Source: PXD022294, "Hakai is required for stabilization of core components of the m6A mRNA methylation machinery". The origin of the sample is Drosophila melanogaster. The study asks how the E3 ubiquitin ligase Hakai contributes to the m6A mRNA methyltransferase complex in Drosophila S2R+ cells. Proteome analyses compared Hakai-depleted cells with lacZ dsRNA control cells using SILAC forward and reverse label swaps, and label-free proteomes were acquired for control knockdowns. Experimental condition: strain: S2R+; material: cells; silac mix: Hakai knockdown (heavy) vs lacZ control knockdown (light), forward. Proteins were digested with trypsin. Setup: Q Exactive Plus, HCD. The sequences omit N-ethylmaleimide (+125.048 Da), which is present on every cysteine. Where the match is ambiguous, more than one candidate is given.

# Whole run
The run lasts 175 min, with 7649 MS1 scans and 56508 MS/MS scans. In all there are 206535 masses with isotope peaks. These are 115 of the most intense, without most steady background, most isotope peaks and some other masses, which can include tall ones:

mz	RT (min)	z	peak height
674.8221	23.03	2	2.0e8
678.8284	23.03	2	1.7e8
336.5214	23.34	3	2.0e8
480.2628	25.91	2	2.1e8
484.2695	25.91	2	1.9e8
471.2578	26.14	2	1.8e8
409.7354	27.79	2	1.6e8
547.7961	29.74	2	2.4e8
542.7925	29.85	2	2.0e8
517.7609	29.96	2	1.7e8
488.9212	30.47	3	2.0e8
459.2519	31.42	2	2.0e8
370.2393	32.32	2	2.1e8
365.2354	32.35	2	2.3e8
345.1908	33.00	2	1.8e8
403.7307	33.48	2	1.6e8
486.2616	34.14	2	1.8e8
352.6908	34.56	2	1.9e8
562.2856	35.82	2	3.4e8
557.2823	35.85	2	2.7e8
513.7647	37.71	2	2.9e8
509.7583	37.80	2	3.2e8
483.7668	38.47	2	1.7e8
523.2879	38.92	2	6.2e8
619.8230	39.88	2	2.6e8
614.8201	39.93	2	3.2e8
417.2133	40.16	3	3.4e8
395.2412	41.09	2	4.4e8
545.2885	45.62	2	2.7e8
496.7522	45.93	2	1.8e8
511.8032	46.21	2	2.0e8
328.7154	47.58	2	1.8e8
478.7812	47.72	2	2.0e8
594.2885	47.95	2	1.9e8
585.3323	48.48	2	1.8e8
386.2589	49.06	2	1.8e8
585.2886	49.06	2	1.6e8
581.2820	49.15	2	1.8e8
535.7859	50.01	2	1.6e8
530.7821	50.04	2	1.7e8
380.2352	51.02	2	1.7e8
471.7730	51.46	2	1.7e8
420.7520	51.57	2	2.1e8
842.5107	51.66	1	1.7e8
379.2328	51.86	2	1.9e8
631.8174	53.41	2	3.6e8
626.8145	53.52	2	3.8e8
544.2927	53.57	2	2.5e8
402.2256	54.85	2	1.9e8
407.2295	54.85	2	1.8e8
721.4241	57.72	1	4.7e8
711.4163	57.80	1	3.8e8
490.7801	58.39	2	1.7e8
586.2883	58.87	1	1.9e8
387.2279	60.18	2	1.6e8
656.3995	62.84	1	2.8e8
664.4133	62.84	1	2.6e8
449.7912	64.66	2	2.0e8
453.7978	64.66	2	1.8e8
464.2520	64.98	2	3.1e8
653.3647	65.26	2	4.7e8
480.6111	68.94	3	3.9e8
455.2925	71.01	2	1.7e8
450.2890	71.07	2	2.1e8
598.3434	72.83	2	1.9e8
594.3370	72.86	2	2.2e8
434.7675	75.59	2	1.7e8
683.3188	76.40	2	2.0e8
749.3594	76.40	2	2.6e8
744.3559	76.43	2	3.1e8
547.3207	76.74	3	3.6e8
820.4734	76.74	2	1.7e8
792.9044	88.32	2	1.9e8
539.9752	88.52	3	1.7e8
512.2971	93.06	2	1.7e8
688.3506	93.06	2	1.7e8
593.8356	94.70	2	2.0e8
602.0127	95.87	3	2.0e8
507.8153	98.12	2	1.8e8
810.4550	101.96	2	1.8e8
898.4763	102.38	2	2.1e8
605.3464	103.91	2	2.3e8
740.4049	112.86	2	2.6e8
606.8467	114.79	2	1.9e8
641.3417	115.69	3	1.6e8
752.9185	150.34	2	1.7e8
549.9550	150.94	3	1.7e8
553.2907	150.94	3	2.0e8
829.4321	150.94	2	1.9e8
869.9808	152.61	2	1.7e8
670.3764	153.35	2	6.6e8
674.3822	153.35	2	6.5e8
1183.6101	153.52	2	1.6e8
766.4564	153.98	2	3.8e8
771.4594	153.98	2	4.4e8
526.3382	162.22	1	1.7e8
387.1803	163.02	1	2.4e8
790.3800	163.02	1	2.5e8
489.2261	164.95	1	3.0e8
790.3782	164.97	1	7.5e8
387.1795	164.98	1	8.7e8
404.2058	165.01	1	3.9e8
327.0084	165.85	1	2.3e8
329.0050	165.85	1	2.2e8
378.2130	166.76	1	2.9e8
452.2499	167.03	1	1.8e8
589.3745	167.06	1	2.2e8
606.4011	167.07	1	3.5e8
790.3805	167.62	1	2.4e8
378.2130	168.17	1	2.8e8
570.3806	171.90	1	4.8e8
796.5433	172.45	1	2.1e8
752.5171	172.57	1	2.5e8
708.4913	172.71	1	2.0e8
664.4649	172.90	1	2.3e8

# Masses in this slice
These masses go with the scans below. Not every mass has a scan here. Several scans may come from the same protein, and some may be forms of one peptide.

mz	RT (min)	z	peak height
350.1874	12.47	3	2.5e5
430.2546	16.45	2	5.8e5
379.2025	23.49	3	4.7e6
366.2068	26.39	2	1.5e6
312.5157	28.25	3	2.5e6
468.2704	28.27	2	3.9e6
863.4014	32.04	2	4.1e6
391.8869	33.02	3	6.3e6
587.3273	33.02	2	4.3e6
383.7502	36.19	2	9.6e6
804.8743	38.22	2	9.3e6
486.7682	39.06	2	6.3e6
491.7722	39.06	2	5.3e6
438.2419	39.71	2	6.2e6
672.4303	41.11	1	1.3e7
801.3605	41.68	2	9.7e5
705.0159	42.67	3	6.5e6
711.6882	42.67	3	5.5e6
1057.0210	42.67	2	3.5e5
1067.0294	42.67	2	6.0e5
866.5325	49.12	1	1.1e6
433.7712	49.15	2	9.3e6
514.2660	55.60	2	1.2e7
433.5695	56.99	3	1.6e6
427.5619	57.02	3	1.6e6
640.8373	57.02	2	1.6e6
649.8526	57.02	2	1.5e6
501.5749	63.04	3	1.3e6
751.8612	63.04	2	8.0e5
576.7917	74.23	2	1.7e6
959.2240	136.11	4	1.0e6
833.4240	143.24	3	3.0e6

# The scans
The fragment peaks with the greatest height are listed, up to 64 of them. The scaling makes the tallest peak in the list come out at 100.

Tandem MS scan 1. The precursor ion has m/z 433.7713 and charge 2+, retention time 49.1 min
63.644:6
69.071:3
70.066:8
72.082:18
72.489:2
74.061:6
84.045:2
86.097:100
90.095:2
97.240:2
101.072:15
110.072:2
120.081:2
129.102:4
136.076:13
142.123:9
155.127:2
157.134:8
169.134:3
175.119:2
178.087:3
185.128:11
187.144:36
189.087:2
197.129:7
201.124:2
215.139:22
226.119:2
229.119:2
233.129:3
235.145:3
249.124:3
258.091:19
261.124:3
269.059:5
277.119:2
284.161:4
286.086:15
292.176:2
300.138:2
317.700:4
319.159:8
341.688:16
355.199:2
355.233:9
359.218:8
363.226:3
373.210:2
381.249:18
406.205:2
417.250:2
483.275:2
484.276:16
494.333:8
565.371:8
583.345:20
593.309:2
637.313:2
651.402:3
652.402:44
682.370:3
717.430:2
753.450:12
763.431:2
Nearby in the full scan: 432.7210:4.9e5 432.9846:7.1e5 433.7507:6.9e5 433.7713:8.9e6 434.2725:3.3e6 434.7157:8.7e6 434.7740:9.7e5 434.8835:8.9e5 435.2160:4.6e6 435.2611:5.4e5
Sequence: ITSALPVR[Label:13C(6)15N(4)] (confident)
Peak identities: 70.066 (immonium P) | 72.082 (immonium V) | 74.061 (immonium T) | 86.097 (immonium L/I) | 185.128 (y1) | 187.144 (a2) | 189.087 (int(TS)) | 197.129 (b2-H2O) | 215.139 (b2) | 284.161 (b3-H2O) | 317.700 (y6-H2O++) | 355.199 (b4-H2O) | 373.210 (b4) | 381.249 (y3) | 494.333 (y4) | 565.371 (y5) | 583.345 (b6) | 652.402 (y6) | 753.450 (y7)

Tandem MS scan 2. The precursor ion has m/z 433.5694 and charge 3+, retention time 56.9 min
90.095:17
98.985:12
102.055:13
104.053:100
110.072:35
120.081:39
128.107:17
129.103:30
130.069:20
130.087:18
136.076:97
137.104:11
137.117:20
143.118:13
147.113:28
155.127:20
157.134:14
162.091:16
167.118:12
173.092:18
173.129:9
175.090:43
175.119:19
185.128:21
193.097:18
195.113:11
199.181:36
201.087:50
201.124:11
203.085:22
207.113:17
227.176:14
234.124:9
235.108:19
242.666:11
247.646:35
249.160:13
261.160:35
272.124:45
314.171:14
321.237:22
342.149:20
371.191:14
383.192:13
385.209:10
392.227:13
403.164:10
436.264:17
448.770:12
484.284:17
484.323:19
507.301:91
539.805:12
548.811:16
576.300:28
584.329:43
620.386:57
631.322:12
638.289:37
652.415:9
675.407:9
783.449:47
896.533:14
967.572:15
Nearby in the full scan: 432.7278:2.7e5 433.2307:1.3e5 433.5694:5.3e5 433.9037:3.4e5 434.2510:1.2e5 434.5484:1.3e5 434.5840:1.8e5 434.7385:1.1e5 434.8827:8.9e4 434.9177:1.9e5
Sequence: MAEALYIADR[Label:13C(6)15N(4)]K[Label:13C(6)15N(2)] (confident)
Peak identities: 102.055 (immonium E) | 104.053 (immonium M) | 136.076 (immonium Y) | 137.117 (y1-H2O) | 155.127 (y1) | 157.134 (int(AL-CO)) | 173.092 (int(AE-CO)) | 175.090 (a2) | 185.128 (int(AL)) | 201.087 (int(AE)) | 203.085 (b2) | 272.124 (int(AEA)) | 314.171 (int(EAL)) | 321.237 (y2) | 385.209 (int(AEAL)) | 392.227 (y6++) | 403.164 (b4) | 436.264 (y3) | 448.770 (y7++) | 507.301 (y4) | 539.805 (y9-H2O++) | 548.811 (y9++) | 584.329 (y10++) | 620.386 (y5) | 783.449 (y6) | 896.533 (y7) | 967.572 (y8)

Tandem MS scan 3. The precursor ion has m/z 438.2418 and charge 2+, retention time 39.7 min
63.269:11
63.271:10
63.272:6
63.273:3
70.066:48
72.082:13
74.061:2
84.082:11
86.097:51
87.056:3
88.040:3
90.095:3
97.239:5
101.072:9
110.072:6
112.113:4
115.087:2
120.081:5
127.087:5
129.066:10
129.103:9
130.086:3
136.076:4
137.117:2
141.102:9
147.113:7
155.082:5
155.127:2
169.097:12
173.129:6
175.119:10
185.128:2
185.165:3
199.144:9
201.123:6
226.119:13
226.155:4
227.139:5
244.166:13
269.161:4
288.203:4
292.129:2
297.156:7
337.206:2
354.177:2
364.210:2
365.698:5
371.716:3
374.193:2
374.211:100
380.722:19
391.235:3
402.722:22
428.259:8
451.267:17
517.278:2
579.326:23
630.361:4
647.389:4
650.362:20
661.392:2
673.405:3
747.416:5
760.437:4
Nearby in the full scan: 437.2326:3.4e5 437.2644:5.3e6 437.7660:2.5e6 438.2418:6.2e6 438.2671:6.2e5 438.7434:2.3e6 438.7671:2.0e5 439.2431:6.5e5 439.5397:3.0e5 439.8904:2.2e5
Sequence: AGPAQYIR (confident)
Peak identities: 70.066 (immonium P) | 86.097 (immonium L/I) | 101.072 (a2) | 127.087 (int(GP-CO)) | 129.066 (b2) | 136.076 (immonium Y) | 141.102 (int(PA-CO)) | 155.082 (int(GP)) | 169.097 (int(PA)) | 175.119 (y1) | 226.119 (b3) | 269.161 (a4) | 288.203 (y2) | 292.129 (int(QY)) | 297.156 (b4) | 354.177 (int(GPAQ)) | 365.698 (y6-NH3++) | 374.211 (y6++) | 402.722 (y7++) | 451.267 (y3) | 579.326 (y4) | 650.362 (y5) | 747.416 (y6)

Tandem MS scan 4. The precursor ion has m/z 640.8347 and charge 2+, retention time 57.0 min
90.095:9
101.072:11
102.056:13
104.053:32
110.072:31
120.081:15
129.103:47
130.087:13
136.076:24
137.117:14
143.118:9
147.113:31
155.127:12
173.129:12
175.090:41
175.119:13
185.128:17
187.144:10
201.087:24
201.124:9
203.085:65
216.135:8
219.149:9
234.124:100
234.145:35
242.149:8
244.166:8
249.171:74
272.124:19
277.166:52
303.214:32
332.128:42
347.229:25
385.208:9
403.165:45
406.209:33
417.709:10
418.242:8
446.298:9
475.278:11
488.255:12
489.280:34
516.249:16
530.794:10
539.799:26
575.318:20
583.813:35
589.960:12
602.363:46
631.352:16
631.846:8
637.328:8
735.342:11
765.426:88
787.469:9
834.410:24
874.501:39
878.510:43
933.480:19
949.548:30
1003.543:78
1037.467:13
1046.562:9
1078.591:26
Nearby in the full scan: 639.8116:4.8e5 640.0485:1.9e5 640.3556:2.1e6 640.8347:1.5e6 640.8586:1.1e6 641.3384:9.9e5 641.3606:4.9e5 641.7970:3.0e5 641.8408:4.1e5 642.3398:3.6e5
Relative to scan 2, the neutral mass is about 18.03 Da lighter. Recurring here: that scan's b2 and b4. Moved by the same mass: scan 2's y2 to 303.214, y3 to 418.242, y4 to 489.280, y5 to 602.363, y6 to 765.426.
Sequence: MAEALYIADRK (probable)
Peak identities: 102.056 (immonium E) | 104.053 (immonium M) | 129.103 (y1-H2O) | 130.087 (y1-NH3) | 136.076 (immonium Y) | 147.113 (y1) | 175.090 (a2) | 185.128 (int(AL)) | 201.087 (int(AE)) | 203.085 (b2) | 272.124 (int(AEA)) | 303.214 (y2) | 332.128 (b3) | 385.208 (int(AEAL)) | 403.165 (b4) | 418.242 (y3) | 475.278 (y8++) | 488.255 (a5) | 489.280 (y4) | 516.249 (b5) | 530.794 (y9-H2O++) | 539.799 (y9++) | 575.318 (y10++) | 602.363 (y5) | 765.426 (y6) | 878.510 (y7) | 949.548 (y8) | 1078.591 (y9)

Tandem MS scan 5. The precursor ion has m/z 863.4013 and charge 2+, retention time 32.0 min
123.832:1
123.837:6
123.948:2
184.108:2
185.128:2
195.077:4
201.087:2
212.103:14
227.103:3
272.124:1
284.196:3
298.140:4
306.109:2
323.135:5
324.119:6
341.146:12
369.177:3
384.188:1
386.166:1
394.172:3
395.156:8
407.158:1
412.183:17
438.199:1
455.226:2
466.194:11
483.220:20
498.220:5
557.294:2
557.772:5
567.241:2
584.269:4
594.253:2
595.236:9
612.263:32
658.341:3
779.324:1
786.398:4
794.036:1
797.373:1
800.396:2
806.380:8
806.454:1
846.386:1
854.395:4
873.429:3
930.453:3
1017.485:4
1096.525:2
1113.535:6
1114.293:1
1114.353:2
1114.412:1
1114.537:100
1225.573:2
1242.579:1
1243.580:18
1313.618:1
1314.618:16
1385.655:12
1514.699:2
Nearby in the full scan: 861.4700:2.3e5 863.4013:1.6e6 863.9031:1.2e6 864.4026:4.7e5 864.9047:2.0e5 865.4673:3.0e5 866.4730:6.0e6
Sequence: NPEAAEPSGSGATGSEVR[Label:13C(6)15N(4)] (confident)
Peak identities: 184.108 (a2) | 185.128 (y1) | 195.077 (b2-NH3) | 201.087 (int(EA)) | 212.103 (b2) | 227.103 (int(PE)) | 272.124 (int(EAA)) | 284.196 (y2) | 298.140 (int(PEA)) | 323.135 (b3-H2O) | 324.119 (b3-NH3) | 341.146 (b3) | 369.177 (int(PEAA)) | 384.188 (a4) | 386.166 (int(PSGSG)) | 394.172 (b4-H2O) | 395.156 (b4-NH3) | 412.183 (b4) | 455.226 (a5) | 466.194 (b5-NH3) | 483.220 (b5) | 498.220 (int(PEAAE)) | 557.294 (y5) | 557.772 (y12++) | 584.269 (a6) | 594.253 (b6-H2O) | 595.236 (b6-NH3) | 612.263 (b6) | 658.341 (y6) | 779.324 (b8-NH3) | 786.398 (y8) | 797.373 (y17-H2O++) | 806.380 (y17++) | 854.395 (prec-H2O++) | 873.429 (y9) | 930.453 (y10) | 1017.485 (y11) | 1096.525 (y12-H2O) | 1114.537 (y12) | 1225.573 (y13-H2O) | 1243.580 (y13) | 1314.618 (y14) | 1385.655 (y15) | 1514.699 (y16)

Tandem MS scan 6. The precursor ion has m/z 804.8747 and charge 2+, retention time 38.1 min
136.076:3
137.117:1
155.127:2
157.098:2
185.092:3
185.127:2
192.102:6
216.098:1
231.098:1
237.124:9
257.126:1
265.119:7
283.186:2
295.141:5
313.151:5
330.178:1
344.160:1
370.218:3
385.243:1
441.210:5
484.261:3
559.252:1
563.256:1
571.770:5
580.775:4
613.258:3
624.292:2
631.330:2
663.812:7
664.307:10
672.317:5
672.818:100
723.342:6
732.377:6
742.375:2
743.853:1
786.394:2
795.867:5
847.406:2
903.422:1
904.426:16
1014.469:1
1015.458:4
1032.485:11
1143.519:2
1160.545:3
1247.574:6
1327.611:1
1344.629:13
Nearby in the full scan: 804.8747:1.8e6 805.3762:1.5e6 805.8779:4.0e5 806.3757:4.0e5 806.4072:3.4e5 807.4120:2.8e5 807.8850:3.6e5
Sequence: YTPSQQGDTFNSGAK[Label:13C(6)15N(2)] (confident)
Peak identities: 136.076 (immonium Y) | 137.117 (y1-H2O) | 155.127 (y1) | 157.098 (int(PS-CO)) | 185.092 (int(PS)) | 216.098 (int(SQ)) | 237.124 (a2) | 257.126 (int(QQ)) | 265.119 (b2) | 283.186 (y3) | 295.141 (int(PSQ-H2O)) | 313.151 (int(PSQ)) | 344.160 (b3-H2O) | 370.218 (y4) | 441.210 (int(PSQQ)) | 484.261 (y5) | 559.252 (b5-H2O) | 571.770 (y11-H2O++) | 580.775 (y11++) | 613.258 (int(PSQQGD)) | 624.292 (y12++) | 631.330 (y6) | 663.812 (y13-H2O++) | 664.307 (y13-NH3++) | 672.818 (y13++) | 723.342 (y14++) | 732.377 (y7) | 795.867 (prec-H2O++) | 847.406 (y8) | 904.426 (y9) | 1014.469 (y10-H2O) | 1015.458 (y10-NH3) | 1032.485 (y10) | 1143.519 (y11-NH3) | 1160.545 (y11) | 1247.574 (y12) | 1327.611 (y13-NH3) | 1344.629 (y13)

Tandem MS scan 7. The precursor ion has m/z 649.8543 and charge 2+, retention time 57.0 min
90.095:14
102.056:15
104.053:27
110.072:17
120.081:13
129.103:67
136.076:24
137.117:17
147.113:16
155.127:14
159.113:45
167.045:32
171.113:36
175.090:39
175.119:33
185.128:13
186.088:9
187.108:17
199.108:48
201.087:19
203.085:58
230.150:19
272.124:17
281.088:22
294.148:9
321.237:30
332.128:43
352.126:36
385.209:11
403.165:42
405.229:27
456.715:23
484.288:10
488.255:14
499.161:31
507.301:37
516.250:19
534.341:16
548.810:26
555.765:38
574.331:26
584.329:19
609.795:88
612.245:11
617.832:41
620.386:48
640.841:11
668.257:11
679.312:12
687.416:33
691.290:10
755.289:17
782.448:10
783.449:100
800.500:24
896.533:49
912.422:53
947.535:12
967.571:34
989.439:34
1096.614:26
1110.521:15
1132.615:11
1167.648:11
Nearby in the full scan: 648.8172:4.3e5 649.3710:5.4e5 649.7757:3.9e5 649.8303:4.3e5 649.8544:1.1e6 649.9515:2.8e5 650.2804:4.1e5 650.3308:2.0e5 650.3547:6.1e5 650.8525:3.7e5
The same neutral mass as scan 2, at another charge and at about the same time. Recurring here: scan 2's y2, y4, y5, y6, y7, y8, y9++ and y10++.
Sequence: MAEALYIADR[Label:13C(6)15N(4)]K[Label:13C(6)15N(2)] (probable)
Peak identities: 102.056 (immonium E) | 104.053 (immonium M) | 136.076 (immonium Y) | 137.117 (y1-H2O) | 155.127 (y1) | 175.090 (a2) | 203.085 (b2) | 272.124 (int(AEA)) | 321.237 (y2) | 332.128 (b3) | 385.209 (int(AEAL)) | 403.165 (b4) | 484.288 (y8++) | 488.255 (a5) | 507.301 (y4) | 516.250 (b5) | 548.810 (y9++) | 584.329 (y10++) | 620.386 (y5) | 640.841 (prec-H2O++) | 679.312 (b6) | 783.449 (y6) | 896.533 (y7) | 967.571 (y8) | 1096.614 (y9) | 1167.648 (y10)

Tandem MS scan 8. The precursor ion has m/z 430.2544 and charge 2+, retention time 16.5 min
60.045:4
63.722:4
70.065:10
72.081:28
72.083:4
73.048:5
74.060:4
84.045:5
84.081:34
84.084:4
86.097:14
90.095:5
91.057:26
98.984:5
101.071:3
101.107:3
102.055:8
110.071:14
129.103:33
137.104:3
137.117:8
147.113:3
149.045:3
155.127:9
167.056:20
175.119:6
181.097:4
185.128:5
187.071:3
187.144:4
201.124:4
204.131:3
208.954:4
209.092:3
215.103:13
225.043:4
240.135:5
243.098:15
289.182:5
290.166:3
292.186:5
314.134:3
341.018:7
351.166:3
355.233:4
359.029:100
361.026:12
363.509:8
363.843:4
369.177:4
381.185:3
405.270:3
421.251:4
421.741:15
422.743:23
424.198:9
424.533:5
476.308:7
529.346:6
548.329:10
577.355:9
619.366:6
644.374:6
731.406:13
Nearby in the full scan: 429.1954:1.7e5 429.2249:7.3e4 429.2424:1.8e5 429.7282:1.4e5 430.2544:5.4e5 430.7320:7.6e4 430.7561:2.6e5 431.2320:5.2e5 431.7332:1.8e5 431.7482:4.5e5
Sequence: KSDALAVR (confident)
Peak identities: 60.045 (immonium S) | 72.081 (immonium V) | 84.081 (immonium K-NH3) | 86.097 (immonium L/I) | 101.107 (a1) | 175.119 (y1) | 314.134 (b3-NH3) | 421.251 (prec-H2O++) | 421.741 (prec-NH3++) | 529.346 (y5) | 644.374 (y6) | 731.406 (y7)

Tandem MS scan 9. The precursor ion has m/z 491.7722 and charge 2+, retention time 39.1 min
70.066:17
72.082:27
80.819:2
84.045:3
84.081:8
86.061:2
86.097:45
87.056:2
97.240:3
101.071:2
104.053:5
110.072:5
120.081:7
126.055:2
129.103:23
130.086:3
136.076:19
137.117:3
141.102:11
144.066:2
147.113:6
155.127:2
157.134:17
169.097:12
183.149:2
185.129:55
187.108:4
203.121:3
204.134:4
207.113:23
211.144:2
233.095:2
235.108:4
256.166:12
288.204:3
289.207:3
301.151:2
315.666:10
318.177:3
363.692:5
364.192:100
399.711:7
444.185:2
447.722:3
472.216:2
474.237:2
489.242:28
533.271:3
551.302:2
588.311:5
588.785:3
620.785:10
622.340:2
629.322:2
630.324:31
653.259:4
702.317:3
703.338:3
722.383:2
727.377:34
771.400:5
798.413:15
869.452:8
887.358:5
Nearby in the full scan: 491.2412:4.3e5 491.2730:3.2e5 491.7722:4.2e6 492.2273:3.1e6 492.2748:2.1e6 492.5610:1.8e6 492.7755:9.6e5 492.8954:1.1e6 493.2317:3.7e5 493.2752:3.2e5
Sequence: IAAPPYGQR[Label:13C(6)15N(4)] (confident)
Peak identities: 70.066 (immonium P) | 84.045 (immonium Q-NH3) | 86.097 (immonium L/I) | 101.071 (immonium Q) | 136.076 (immonium Y) | 141.102 (int(AP-CO)) | 157.134 (a2) | 169.097 (int(AP)) | 185.129 (b2) | 256.166 (b3) | 315.666 (y5++) | 364.192 (y6++) | 399.711 (y7++) | 533.271 (y4) | 630.324 (y5) | 727.377 (y6) | 798.413 (b8) | 869.452 (y8)

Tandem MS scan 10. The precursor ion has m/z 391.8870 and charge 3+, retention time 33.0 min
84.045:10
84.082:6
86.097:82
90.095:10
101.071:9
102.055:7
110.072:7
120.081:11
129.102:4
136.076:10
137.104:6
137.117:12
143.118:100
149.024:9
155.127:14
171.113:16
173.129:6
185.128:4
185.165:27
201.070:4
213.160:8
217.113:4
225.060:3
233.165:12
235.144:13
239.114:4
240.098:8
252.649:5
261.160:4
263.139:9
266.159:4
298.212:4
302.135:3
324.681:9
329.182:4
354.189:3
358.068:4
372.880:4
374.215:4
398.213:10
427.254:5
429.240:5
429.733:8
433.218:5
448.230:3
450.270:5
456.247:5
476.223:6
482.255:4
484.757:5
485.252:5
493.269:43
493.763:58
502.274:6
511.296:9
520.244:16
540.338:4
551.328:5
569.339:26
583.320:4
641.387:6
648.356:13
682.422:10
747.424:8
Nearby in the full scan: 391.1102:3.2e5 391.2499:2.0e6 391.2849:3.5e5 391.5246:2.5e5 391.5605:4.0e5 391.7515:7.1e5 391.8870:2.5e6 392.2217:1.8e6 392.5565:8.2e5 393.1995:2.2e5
Sequence: GLQQVHINEK[Label:13C(6)15N(2)] (confident)
Peak identities: 84.045 (immonium E-H2O) | 86.097 (immonium L/I) | 101.071 (immonium Q) | 102.055 (immonium E) | 110.072 (immonium H) | 137.117 (y1-H2O) | 143.118 (a2) | 155.127 (y1) | 171.113 (b2) | 266.159 (y2-H2O) | 324.681 (y5++) | 372.880 (y9+++) | 374.215 (y6++) | 398.213 (y3) | 429.240 (y7-H2O++) | 429.733 (y7-NH3++) | 493.269 (y8-H2O++) | 493.763 (y8-NH3++) | 502.274 (y8++) | 511.296 (y4) | 648.356 (y5) | 747.424 (y6)

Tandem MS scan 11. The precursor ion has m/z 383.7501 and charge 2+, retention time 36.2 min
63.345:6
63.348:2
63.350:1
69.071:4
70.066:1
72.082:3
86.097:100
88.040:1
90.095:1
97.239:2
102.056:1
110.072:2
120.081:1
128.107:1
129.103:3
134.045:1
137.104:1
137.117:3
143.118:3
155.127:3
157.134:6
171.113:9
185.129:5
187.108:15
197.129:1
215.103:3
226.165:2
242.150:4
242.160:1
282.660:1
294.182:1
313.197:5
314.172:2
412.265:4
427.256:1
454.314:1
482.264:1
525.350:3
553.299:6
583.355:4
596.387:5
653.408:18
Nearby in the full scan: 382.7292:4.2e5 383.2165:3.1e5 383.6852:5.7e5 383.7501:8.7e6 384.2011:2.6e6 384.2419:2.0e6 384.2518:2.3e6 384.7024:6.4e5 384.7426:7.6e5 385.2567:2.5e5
Sequence: IGALVSAK[Label:13C(6)15N(2)] (confident)
Peak identities: 72.082 (immonium V) | 86.097 (immonium L/I) | 137.117 (y1-H2O) | 143.118 (a2) | 155.127 (y1) | 157.134 (int(AL-CO)) | 171.113 (b2) | 185.129 (int(AL)) | 187.108 (int(VS)) | 226.165 (y2) | 242.150 (b3) | 313.197 (y3) | 412.265 (y4) | 525.350 (y5) | 596.387 (y6) | 653.408 (y7)

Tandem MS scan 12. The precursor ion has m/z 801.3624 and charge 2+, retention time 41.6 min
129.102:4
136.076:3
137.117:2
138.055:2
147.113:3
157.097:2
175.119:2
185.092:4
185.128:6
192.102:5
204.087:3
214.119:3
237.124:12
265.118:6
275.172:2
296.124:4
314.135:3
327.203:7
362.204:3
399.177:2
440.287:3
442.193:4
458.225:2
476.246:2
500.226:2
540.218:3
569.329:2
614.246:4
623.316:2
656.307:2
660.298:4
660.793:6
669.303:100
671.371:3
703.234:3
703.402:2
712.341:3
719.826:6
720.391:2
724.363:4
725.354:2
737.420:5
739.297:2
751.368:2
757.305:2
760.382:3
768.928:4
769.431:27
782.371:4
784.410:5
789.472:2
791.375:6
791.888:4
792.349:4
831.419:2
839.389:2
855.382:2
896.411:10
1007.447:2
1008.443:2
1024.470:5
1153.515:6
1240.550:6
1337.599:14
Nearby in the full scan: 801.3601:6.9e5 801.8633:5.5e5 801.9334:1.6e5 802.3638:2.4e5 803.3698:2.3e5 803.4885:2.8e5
Against scan 6, the neutral mass is about 7.02 Da lighter. The peaks in common include scan 6's b2. Shifted by that mass, divided by the ion's charge: scan 6's y11 to 1153.515, y12 to 1240.550, y13 to 1337.599, y13++ to 669.303, y14++ to 719.826.
Sequence: YTPSQ[Deamidated]QGDTFNSGAK (confident)
Peak identities: 129.102 (y1-H2O) | 136.076 (immonium Y) | 147.113 (y1) | 157.097 (int(PS-CO)) | 185.092 (int(PS)) | 237.124 (a2) | 265.118 (b2) | 275.172 (y3) | 296.124 (int(PSQ[Deamidated]-H2O)) | 314.135 (int(PSQ[Deamidated])) | 362.204 (y4) | 442.193 (int(PSQ[Deamidated]Q)) | 476.246 (y5) | 614.246 (int(PSQ[Deamidated]QGD)) | 623.316 (y6) | 660.298 (y13-H2O++) | 660.793 (y13-NH3++) | 669.303 (y13++) | 719.826 (y14++) | 724.363 (y7) | 792.349 (prec-H2O++) | 839.389 (y8) | 896.411 (y9) | 1007.447 (y10-NH3) | 1008.443 (y10-NH3 13C) | 1024.470 (y10) | 1153.515 (y11) | 1240.550 (y12) | 1337.599 (y13)

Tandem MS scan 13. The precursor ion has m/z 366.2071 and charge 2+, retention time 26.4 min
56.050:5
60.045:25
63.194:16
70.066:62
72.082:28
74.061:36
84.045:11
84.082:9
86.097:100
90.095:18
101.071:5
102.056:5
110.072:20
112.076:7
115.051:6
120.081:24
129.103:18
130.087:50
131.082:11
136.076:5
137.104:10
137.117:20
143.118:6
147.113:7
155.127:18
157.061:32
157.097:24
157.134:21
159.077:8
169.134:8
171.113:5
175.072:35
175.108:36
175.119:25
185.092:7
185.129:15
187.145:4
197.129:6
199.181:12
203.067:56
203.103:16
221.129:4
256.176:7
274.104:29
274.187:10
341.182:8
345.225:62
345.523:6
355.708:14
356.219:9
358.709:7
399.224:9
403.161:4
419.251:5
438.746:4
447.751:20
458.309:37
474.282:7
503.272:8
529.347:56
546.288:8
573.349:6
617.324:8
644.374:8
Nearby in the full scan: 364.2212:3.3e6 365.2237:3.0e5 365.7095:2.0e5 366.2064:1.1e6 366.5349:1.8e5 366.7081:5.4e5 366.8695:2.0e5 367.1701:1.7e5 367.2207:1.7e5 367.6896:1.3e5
Compared with scan 8, this peptide measures about 128.09 Da lighter. The peaks in common include that scan's y1, y5 and y6.
Sequence: SDALAVR (confident)
Peak identities: 60.045 (a1) | 72.082 (immonium V) | 86.097 (immonium L/I) | 143.118 (int(AV-CO)) | 157.134 (int(AL-CO)) | 171.113 (int(AV)) | 175.072 (a2) | 175.119 (y1) | 185.129 (int(AL)) | 203.067 (b2) | 256.176 (y2-H2O) | 274.104 (b3) | 274.187 (y2) | 345.225 (y3) | 458.309 (y4) | 529.347 (y5) | 644.374 (y6)

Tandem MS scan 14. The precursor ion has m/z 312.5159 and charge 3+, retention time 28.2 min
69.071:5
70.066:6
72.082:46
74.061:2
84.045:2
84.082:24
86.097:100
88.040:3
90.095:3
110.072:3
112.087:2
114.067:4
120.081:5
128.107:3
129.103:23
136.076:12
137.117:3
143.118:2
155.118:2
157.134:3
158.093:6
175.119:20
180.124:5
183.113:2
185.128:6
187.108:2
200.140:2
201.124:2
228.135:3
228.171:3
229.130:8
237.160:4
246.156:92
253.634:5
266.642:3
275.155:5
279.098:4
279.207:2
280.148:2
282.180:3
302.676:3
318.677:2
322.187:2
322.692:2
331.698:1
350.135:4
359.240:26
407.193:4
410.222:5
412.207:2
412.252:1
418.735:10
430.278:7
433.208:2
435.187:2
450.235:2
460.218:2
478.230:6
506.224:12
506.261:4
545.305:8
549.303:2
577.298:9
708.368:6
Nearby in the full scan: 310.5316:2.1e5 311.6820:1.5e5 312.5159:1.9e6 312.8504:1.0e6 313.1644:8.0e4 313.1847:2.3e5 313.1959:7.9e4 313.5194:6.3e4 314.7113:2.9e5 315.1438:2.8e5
Sequence: VKYDAIAR (confident)
Peak identities: 72.082 (immonium V) | 84.082 (immonium K-NH3) | 86.097 (immonium L/I) | 88.040 (immonium D) | 112.087 (immonium R-NH3) | 136.076 (immonium Y) | 157.134 (int(AI-CO)) | 158.093 (y1-NH3) | 175.119 (y1) | 180.124 (y3++) | 185.128 (int(AI)) | 228.171 (b2) | 229.130 (y2-NH3) | 246.156 (y2) | 253.634 (b4++) | 279.098 (int(YD)) | 280.148 (b5-H2O++) | 350.135 (int(YDA)) | 359.240 (y3) | 407.193 (int(KYD)) | 410.222 (y7-NH3++) | 418.735 (y7++) | 430.278 (y4) | 478.230 (int(KYDA)) | 506.261 (b4) | 545.305 (y5) | 549.303 (a5) | 577.298 (b5) | 708.368 (y6)

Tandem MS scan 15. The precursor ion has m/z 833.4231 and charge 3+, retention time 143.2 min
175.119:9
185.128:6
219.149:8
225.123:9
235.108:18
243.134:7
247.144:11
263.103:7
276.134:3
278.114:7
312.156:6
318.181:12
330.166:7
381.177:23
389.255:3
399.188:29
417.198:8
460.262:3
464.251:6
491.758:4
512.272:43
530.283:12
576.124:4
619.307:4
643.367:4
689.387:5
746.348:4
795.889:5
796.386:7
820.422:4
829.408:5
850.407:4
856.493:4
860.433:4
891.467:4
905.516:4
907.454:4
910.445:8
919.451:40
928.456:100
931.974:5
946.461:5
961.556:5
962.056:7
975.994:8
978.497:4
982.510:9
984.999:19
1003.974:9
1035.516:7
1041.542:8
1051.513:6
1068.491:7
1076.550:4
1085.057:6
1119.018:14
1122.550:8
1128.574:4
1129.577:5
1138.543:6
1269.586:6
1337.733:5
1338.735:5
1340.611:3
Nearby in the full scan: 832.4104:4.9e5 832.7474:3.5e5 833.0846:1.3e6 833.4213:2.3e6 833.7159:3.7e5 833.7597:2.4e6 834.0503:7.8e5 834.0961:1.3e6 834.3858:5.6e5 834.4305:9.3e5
Sequence: [Acetyl]-SLSSLLPTPTNAIWDREDERR (probable)
Peak identities: 175.119 (y1) | 185.128 (int(AI)) | 225.123 (b2-H2O) | 243.134 (b2) | 312.156 (b3-H2O) | 330.166 (b3) | 399.188 (b4-H2O) | 417.198 (b4) | 460.262 (y3) | 512.272 (b5-H2O) | 530.283 (b5) | 643.367 (b6) | 829.408 (y13++) | 860.433 (y6) | 919.451 (y15-H2O++) | 928.456 (y15++) | 975.994 (y16-H2O++) | 984.999 (y16++) | 1041.542 (y17++) | 1076.550 (y18-NH3++) | 1085.057 (y18++) | 1128.574 (y19++) | 1337.733 (b13) | 1338.735 (b13 13C)

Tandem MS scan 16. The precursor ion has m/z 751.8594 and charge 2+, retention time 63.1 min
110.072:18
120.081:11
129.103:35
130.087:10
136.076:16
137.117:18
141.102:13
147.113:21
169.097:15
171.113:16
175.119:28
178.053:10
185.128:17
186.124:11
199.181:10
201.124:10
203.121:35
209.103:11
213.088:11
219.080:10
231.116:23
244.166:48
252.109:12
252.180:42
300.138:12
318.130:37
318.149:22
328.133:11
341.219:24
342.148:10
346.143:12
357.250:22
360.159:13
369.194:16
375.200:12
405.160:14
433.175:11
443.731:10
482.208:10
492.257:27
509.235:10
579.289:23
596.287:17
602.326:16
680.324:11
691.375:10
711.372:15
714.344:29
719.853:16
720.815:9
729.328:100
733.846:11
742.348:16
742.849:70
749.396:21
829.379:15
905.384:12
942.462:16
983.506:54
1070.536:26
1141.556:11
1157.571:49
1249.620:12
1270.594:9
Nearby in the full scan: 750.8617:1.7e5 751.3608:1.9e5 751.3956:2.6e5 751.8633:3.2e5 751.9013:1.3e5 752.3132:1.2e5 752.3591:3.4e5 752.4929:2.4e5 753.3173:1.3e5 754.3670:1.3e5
Sequence: MVEAQLDPM[Oxidation]EPPK with an M+2 precursor (confident)
Peak identities: 129.103 (y1-H2O) | 130.087 (y1-NH3) | 147.113 (y1) | 203.121 (a2) | 231.116 (b2) | 244.166 (y2) | 341.219 (y3) | 342.148 (b3-H2O) | 360.159 (b3) | 714.344 (y6) | 742.348 (prec-NH3++) | 742.849 (prec-NH3++ 13C) | 829.379 (y7) | 942.462 (y8) | 1141.556 (y10) | 1270.594 (y11)

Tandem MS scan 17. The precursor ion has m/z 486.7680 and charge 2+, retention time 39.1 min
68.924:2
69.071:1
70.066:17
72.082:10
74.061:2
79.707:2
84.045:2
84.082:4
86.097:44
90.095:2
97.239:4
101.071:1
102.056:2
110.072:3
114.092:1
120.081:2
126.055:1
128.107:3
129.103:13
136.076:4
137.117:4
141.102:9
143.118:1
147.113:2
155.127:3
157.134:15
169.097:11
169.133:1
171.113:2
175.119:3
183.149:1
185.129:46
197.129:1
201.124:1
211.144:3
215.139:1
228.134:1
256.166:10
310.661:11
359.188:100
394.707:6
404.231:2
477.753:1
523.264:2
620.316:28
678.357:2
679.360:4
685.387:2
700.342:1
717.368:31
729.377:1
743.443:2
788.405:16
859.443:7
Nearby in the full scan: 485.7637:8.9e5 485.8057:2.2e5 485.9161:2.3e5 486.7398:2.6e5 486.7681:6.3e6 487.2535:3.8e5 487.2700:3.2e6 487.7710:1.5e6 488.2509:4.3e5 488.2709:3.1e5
Against scan 9, this peptide measures about 10.01 Da lighter. The peaks in common include scan 9's b2 and b3. Moved by the same mass, divided by the ion's charge: scan 9's y4 to 523.264, y5 to 620.316, y5++ to 310.661, y6 to 717.368, y6++ to 359.188.
Sequence: IAAPPYGQR (confident)
Peak identities: 70.066 (immonium P) | 84.045 (immonium Q-NH3) | 86.097 (immonium L/I) | 101.071 (immonium Q) | 136.076 (immonium Y) | 141.102 (int(AP-CO)) | 157.134 (a2) | 169.097 (int(AP)) | 175.119 (y1) | 185.129 (b2) | 256.166 (b3) | 310.661 (y5++) | 359.188 (y6++) | 394.707 (y7++) | 523.264 (y4) | 620.316 (y5) | 700.342 (y6-NH3) | 717.368 (y6) | 788.405 (y7) | 859.443 (y8)

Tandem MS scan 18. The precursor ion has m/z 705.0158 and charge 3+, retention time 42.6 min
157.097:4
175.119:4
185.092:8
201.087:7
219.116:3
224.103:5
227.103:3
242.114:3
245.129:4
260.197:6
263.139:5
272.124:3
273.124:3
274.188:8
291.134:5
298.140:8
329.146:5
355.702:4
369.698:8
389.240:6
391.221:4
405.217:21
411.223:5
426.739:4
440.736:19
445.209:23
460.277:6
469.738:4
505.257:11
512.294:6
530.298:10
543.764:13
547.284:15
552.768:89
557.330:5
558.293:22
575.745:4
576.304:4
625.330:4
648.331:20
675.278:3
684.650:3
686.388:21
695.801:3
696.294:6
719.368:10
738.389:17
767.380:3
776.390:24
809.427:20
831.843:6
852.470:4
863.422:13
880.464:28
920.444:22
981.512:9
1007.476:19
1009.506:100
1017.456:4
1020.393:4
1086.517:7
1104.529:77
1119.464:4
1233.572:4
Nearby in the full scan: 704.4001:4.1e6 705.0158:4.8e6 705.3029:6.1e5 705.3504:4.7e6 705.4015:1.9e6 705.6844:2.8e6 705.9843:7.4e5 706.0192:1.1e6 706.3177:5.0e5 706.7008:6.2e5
Sequence: AGLRNPEAAEPSGSGATGSEVR (confident)
Peak identities: 157.097 (int(PS-CO)) | 175.119 (y1) | 185.092 (int(PS)) | 201.087 (int(EA)) | 224.103 (int(PSG-H2O)) | 227.103 (int(PE)) | 242.114 (int(PSG)) | 272.124 (int(EAA)) | 274.188 (y2) | 298.140 (int(PEA)) | 329.146 (int(PSGS)) | 369.698 (b7++) | 405.217 (b8++) | 440.736 (b9++) | 505.257 (b10++) | 512.294 (b5) | 543.764 (y12-H2O++) | 547.284 (y5) | 552.768 (y12++) | 648.331 (y6) | 719.368 (y7) | 738.389 (b7) | 776.390 (y8) | 809.427 (b8) | 852.470 (a9) | 863.422 (y9) | 880.464 (b9) | 920.444 (y10) | 981.512 (a10) | 1007.476 (y11) | 1009.506 (b10) | 1086.517 (y12-H2O) | 1104.529 (y12) | 1233.572 (y13)

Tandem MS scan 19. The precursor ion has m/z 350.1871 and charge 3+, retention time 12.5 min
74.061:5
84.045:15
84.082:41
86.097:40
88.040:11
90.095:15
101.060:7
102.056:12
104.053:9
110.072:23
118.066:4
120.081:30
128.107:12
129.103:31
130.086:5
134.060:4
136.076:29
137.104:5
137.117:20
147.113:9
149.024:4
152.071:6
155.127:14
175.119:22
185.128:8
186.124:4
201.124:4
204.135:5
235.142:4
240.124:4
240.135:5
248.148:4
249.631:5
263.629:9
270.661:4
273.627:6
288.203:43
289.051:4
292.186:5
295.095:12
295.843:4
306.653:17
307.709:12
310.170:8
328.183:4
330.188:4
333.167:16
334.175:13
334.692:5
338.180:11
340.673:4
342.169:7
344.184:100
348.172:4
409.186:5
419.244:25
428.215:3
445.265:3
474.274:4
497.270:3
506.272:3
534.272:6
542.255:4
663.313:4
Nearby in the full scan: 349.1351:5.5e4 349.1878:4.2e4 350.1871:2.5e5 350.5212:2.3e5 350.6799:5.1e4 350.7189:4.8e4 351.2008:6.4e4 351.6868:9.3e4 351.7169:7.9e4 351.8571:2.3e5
Sequence: EKKEDMLR (confident)
Peak identities: 84.045 (immonium E-H2O) | 84.082 (immonium K-NH3) | 86.097 (immonium L/I) | 88.040 (immonium D) | 102.056 (a1) | 104.053 (immonium M) | 175.119 (y1) | 240.135 (b2-H2O) | 249.631 (b4-NH3++) | 288.203 (y2) | 306.653 (b5-H2O++) | 344.184 (prec-H2O+++) | 419.244 (y3) | 497.270 (b4-H2O) | 534.272 (y4) | 663.313 (y5)

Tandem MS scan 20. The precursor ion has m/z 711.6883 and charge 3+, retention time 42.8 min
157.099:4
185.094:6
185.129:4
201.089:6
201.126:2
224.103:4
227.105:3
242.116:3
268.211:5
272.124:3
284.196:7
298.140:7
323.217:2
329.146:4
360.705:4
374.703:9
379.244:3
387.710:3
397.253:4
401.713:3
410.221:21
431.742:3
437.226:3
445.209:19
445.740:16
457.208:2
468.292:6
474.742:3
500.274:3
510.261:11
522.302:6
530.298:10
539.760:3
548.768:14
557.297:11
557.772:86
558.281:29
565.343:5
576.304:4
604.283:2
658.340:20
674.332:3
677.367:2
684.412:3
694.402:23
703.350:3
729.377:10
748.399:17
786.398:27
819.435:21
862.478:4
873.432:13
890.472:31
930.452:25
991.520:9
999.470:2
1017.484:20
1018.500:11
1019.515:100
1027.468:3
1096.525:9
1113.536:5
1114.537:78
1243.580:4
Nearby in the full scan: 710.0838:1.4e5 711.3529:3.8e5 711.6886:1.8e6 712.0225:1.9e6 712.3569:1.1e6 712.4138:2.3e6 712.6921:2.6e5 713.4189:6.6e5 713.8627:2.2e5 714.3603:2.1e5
Relative to scan 5, the neutral mass is about 407.26 Da heavier. Recurring here: that scan's y6, y8, y9, y10, y11, y12, y12++ and y13. Moved by the same mass: that scan's b3 to 748.399 (b7 here), b4 to 819.435 (b8 here), b5 to 890.472 (b9 here), b6 to 1019.515 (b10 here).
Sequence: AGLR[Label:13C(6)15N(4)]NPEAAEPSGSGATGSEVR[Label:13C(6)15N(4)] (confident)
Peak identities: 157.099 (int(PS-CO)) | 185.094 (int(PS)) | 185.129 (y1) | 201.089 (int(EA)) | 224.103 (int(PSG-H2O)) | 227.105 (int(PE)) | 242.116 (int(PSG)) | 272.124 (int(EAA)) | 284.196 (y2) | 298.140 (int(PEA)) | 329.146 (int(PSGS)) | 374.703 (b7++) | 410.221 (b8++) | 445.740 (b9++) | 457.208 (int(PSGSGA)) | 500.274 (y4) | 510.261 (b10++) | 522.302 (b5) | 548.768 (y12-H2O++) | 557.297 (y5) | 557.772 (y12++) | 658.340 (y6) | 674.332 (b14++) | 729.377 (y7) | 748.399 (b7) | 786.398 (y8) | 819.435 (b8) | 862.478 (a9) | 873.432 (y9) | 890.472 (b9) | 930.452 (y10) | 991.520 (a10) | 999.470 (y11-H2O) | 1017.484 (y11) | 1019.515 (b10) | 1096.525 (y12-H2O) | 1114.537 (y12) | 1243.580 (y13)

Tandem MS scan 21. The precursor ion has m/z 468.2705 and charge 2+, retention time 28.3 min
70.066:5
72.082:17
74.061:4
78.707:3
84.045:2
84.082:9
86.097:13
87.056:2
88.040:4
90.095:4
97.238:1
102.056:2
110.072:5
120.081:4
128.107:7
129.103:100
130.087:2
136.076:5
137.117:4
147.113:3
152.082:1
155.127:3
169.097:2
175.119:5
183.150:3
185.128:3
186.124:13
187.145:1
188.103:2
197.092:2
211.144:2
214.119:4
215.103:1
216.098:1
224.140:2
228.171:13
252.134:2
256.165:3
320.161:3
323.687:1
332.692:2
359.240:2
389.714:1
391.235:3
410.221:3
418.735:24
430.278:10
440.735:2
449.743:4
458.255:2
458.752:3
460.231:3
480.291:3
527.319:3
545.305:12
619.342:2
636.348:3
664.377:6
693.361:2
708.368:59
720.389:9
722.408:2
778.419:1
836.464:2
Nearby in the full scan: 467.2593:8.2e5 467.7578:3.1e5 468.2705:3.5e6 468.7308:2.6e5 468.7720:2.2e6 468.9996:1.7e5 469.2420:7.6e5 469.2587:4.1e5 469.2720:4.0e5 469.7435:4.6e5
The same neutral mass as scan 14, in a different charge state and at about the same time. Shared peaks include scan 14's b2, y1, y3, y4, y5, y6 and y7++.
Sequence: VKYDAIAR (confident)
Peak identities: 72.082 (immonium V) | 84.082 (immonium K-NH3) | 86.097 (immonium L/I) | 88.040 (immonium D) | 136.076 (immonium Y) | 175.119 (y1) | 211.144 (b2-NH3) | 228.171 (b2) | 256.165 (int(AIA)) | 359.240 (y3) | 391.235 (b3) | 410.221 (y7-NH3++) | 418.735 (y7++) | 430.278 (y4) | 545.305 (y5) | 708.368 (y6) | 836.464 (y7)

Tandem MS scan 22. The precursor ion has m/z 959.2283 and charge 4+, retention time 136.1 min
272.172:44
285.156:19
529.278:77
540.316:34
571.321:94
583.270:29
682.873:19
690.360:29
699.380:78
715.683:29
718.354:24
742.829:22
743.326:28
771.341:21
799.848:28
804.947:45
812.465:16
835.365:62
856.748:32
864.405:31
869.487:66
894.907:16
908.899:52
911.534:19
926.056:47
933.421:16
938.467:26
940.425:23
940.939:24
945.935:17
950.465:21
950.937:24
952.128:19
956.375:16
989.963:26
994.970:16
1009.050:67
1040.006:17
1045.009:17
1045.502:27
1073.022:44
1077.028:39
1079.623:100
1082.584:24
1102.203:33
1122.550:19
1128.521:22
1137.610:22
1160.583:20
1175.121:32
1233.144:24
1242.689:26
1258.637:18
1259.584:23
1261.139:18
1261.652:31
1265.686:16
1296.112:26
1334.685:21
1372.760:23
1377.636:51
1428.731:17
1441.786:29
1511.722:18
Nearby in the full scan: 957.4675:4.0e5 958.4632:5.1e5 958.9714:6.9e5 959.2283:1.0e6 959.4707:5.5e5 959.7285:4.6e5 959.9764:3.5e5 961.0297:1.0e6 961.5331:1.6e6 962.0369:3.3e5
Sequence: KDWVPHTDADFGDGGAFPEIHVAQYPLGLGAPGNVGK with an M+1 precursor (probable)
Peak identities: 529.278 (b4) | 540.316 (y12++) | 571.321 (y6) | 583.270 (b10++) | 699.380 (y8) | 742.829 (b13++) | 743.326 (b13++ 13C) | 771.341 (b14++) | 799.848 (b15++) | 812.465 (y9) | 835.365 (b16++) | 864.405 (b24+++) | 869.487 (y10) | 908.899 (b17++) | 1009.050 (y20++) | 1045.502 (b29+++) | 1079.623 (y12) | 1082.584 (y21++) | 1102.203 (y33+++) | 1137.610 (y23-H2O++) | 1175.121 (y24++) | 1242.689 (y13) | 1261.139 (y26++) | 1296.112 (b24++) | 1334.685 (y27++) | 1377.636 (b25++) | 1441.786 (y15)

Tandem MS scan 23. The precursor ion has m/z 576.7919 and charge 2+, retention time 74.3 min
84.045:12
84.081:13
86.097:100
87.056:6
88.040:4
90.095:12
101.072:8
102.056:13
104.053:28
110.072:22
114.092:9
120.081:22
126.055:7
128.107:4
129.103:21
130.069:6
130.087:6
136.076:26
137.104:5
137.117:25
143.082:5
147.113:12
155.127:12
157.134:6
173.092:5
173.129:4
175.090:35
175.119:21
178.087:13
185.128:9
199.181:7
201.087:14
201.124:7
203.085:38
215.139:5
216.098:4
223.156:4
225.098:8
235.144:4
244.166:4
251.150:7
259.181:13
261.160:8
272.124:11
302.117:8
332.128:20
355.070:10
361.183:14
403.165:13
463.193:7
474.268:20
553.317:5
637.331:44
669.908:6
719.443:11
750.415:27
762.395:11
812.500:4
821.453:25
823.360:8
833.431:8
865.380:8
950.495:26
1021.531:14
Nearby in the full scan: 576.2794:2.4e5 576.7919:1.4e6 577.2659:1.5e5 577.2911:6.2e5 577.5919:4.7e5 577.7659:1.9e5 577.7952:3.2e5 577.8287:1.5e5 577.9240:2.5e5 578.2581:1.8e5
Relative to scan 4, this peptide measures about 128.09 Da lighter. Shared peaks include that scan's b2, b3 and b4. Moved by the same mass: that scan's y5 to 474.268 (y4 here), y6 to 637.331 (y5 here), y7 to 750.415 (y6 here), y8 to 821.453 (y7 here), y9 to 950.495 (y8 here).
Sequence: MAEALYIADR (confident)
Peak identities: 84.045 (immonium E-H2O) | 86.097 (immonium L/I) | 88.040 (immonium D) | 102.056 (immonium E) | 104.053 (immonium M) | 136.076 (immonium Y) | 157.134 (int(AL-CO)) | 173.092 (int(AE-CO)) | 175.090 (a2) | 175.119 (y1) | 185.128 (int(AL)) | 201.087 (int(AE)) | 203.085 (b2) | 272.124 (int(AEA)) | 332.128 (b3) | 361.183 (y3) | 403.165 (b4) | 474.268 (y4) | 637.331 (y5) | 750.415 (y6) | 821.453 (y7) | 950.495 (y8) | 1021.531 (y9)

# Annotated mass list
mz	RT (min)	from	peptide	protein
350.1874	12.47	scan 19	EKKEDMLR	Bx42
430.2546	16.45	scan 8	KSDALAVR	Bx42
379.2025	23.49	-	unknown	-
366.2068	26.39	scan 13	SDALAVR	Bx42
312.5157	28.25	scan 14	VKYDAIAR	Bx42
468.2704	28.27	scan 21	VKYDAIAR	Bx42
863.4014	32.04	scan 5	NPEAAEPSGSGATGSEVR[Label:13C(6)15N(4)]	Bx42
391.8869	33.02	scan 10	GLQQVHINEK[Label:13C(6)15N(2)]	Bx42
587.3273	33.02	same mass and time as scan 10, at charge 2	GLQQVHINEK[Label:13C(6)15N(2)]	Bx42
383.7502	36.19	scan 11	IGALVSAK[Label:13C(6)15N(2)]	Bx42
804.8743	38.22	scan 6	YTPSQQGDTFNSGAK[Label:13C(6)15N(2)]	Bx42
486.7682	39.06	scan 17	IAAPPYGQR	Bx42
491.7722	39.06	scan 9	IAAPPYGQR[Label:13C(6)15N(4)]	Bx42
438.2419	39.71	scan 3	AGPAQYIR	Bx42
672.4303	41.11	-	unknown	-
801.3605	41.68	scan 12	YTPSQ[Deamidated]QGDTFNSGAK	Bx42
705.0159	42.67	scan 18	AGLRNPEAAEPSGSGATGSEVR	Bx42
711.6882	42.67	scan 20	AGLR[Label:13C(6)15N(4)]NPEAAEPSGSGATGSEVR[Label:13C(6)15N(4)]	Bx42
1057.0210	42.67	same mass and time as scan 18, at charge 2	AGLRNPEAAEPSGSGATGSEVR	Bx42
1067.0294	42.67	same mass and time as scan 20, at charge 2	AGLR[Label:13C(6)15N(4)]NPEAAEPSGSGATGSEVR[Label:13C(6)15N(4)]	Bx42
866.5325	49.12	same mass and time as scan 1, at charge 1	ITSALPVR[Label:13C(6)15N(4)]	Bx42
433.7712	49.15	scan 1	ITSALPVR[Label:13C(6)15N(4)]	Bx42
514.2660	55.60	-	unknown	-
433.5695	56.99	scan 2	MAEALYIADR[Label:13C(6)15N(4)]K[Label:13C(6)15N(2)]	Bx42
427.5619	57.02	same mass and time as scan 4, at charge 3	MAEALYIADRK	Bx42
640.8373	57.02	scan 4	MAEALYIADRK	Bx42
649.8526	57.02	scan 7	MAEALYIADR[Label:13C(6)15N(4)]K[Label:13C(6)15N(2)]	Bx42
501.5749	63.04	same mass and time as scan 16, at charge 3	MVEAQLDPM[Oxidation]EPPK with an M+2 precursor	Bx42
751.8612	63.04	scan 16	MVEAQLDPM[Oxidation]EPPK with an M+2 precursor	Bx42
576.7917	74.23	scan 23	MAEALYIADR	Bx42
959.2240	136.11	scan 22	KDWVPHTDADFGDGGAFPEIHVAQYPLGLGAPGNVGK with an M+1 precursor	Bx42
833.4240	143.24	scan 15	[Acetyl]-SLSSLLPTPTNAIWDREDERR	Bx42

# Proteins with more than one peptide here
- Scans 1, 2, 3, 4, 5, 6, 7, 8, 9, 10, 11, 12, 13, 14, 15, 16, 17, 18, 19, 20, 21, 22 and 23: 17 peptides of Puff-specific protein Bx42 (Bx42, P39736). These scans cover residues 2-22, 31-92, 99-106, 162-169, 174-196, 202-214, 277-286, 290-300, 321-328 and 339-360 of its 547 residues.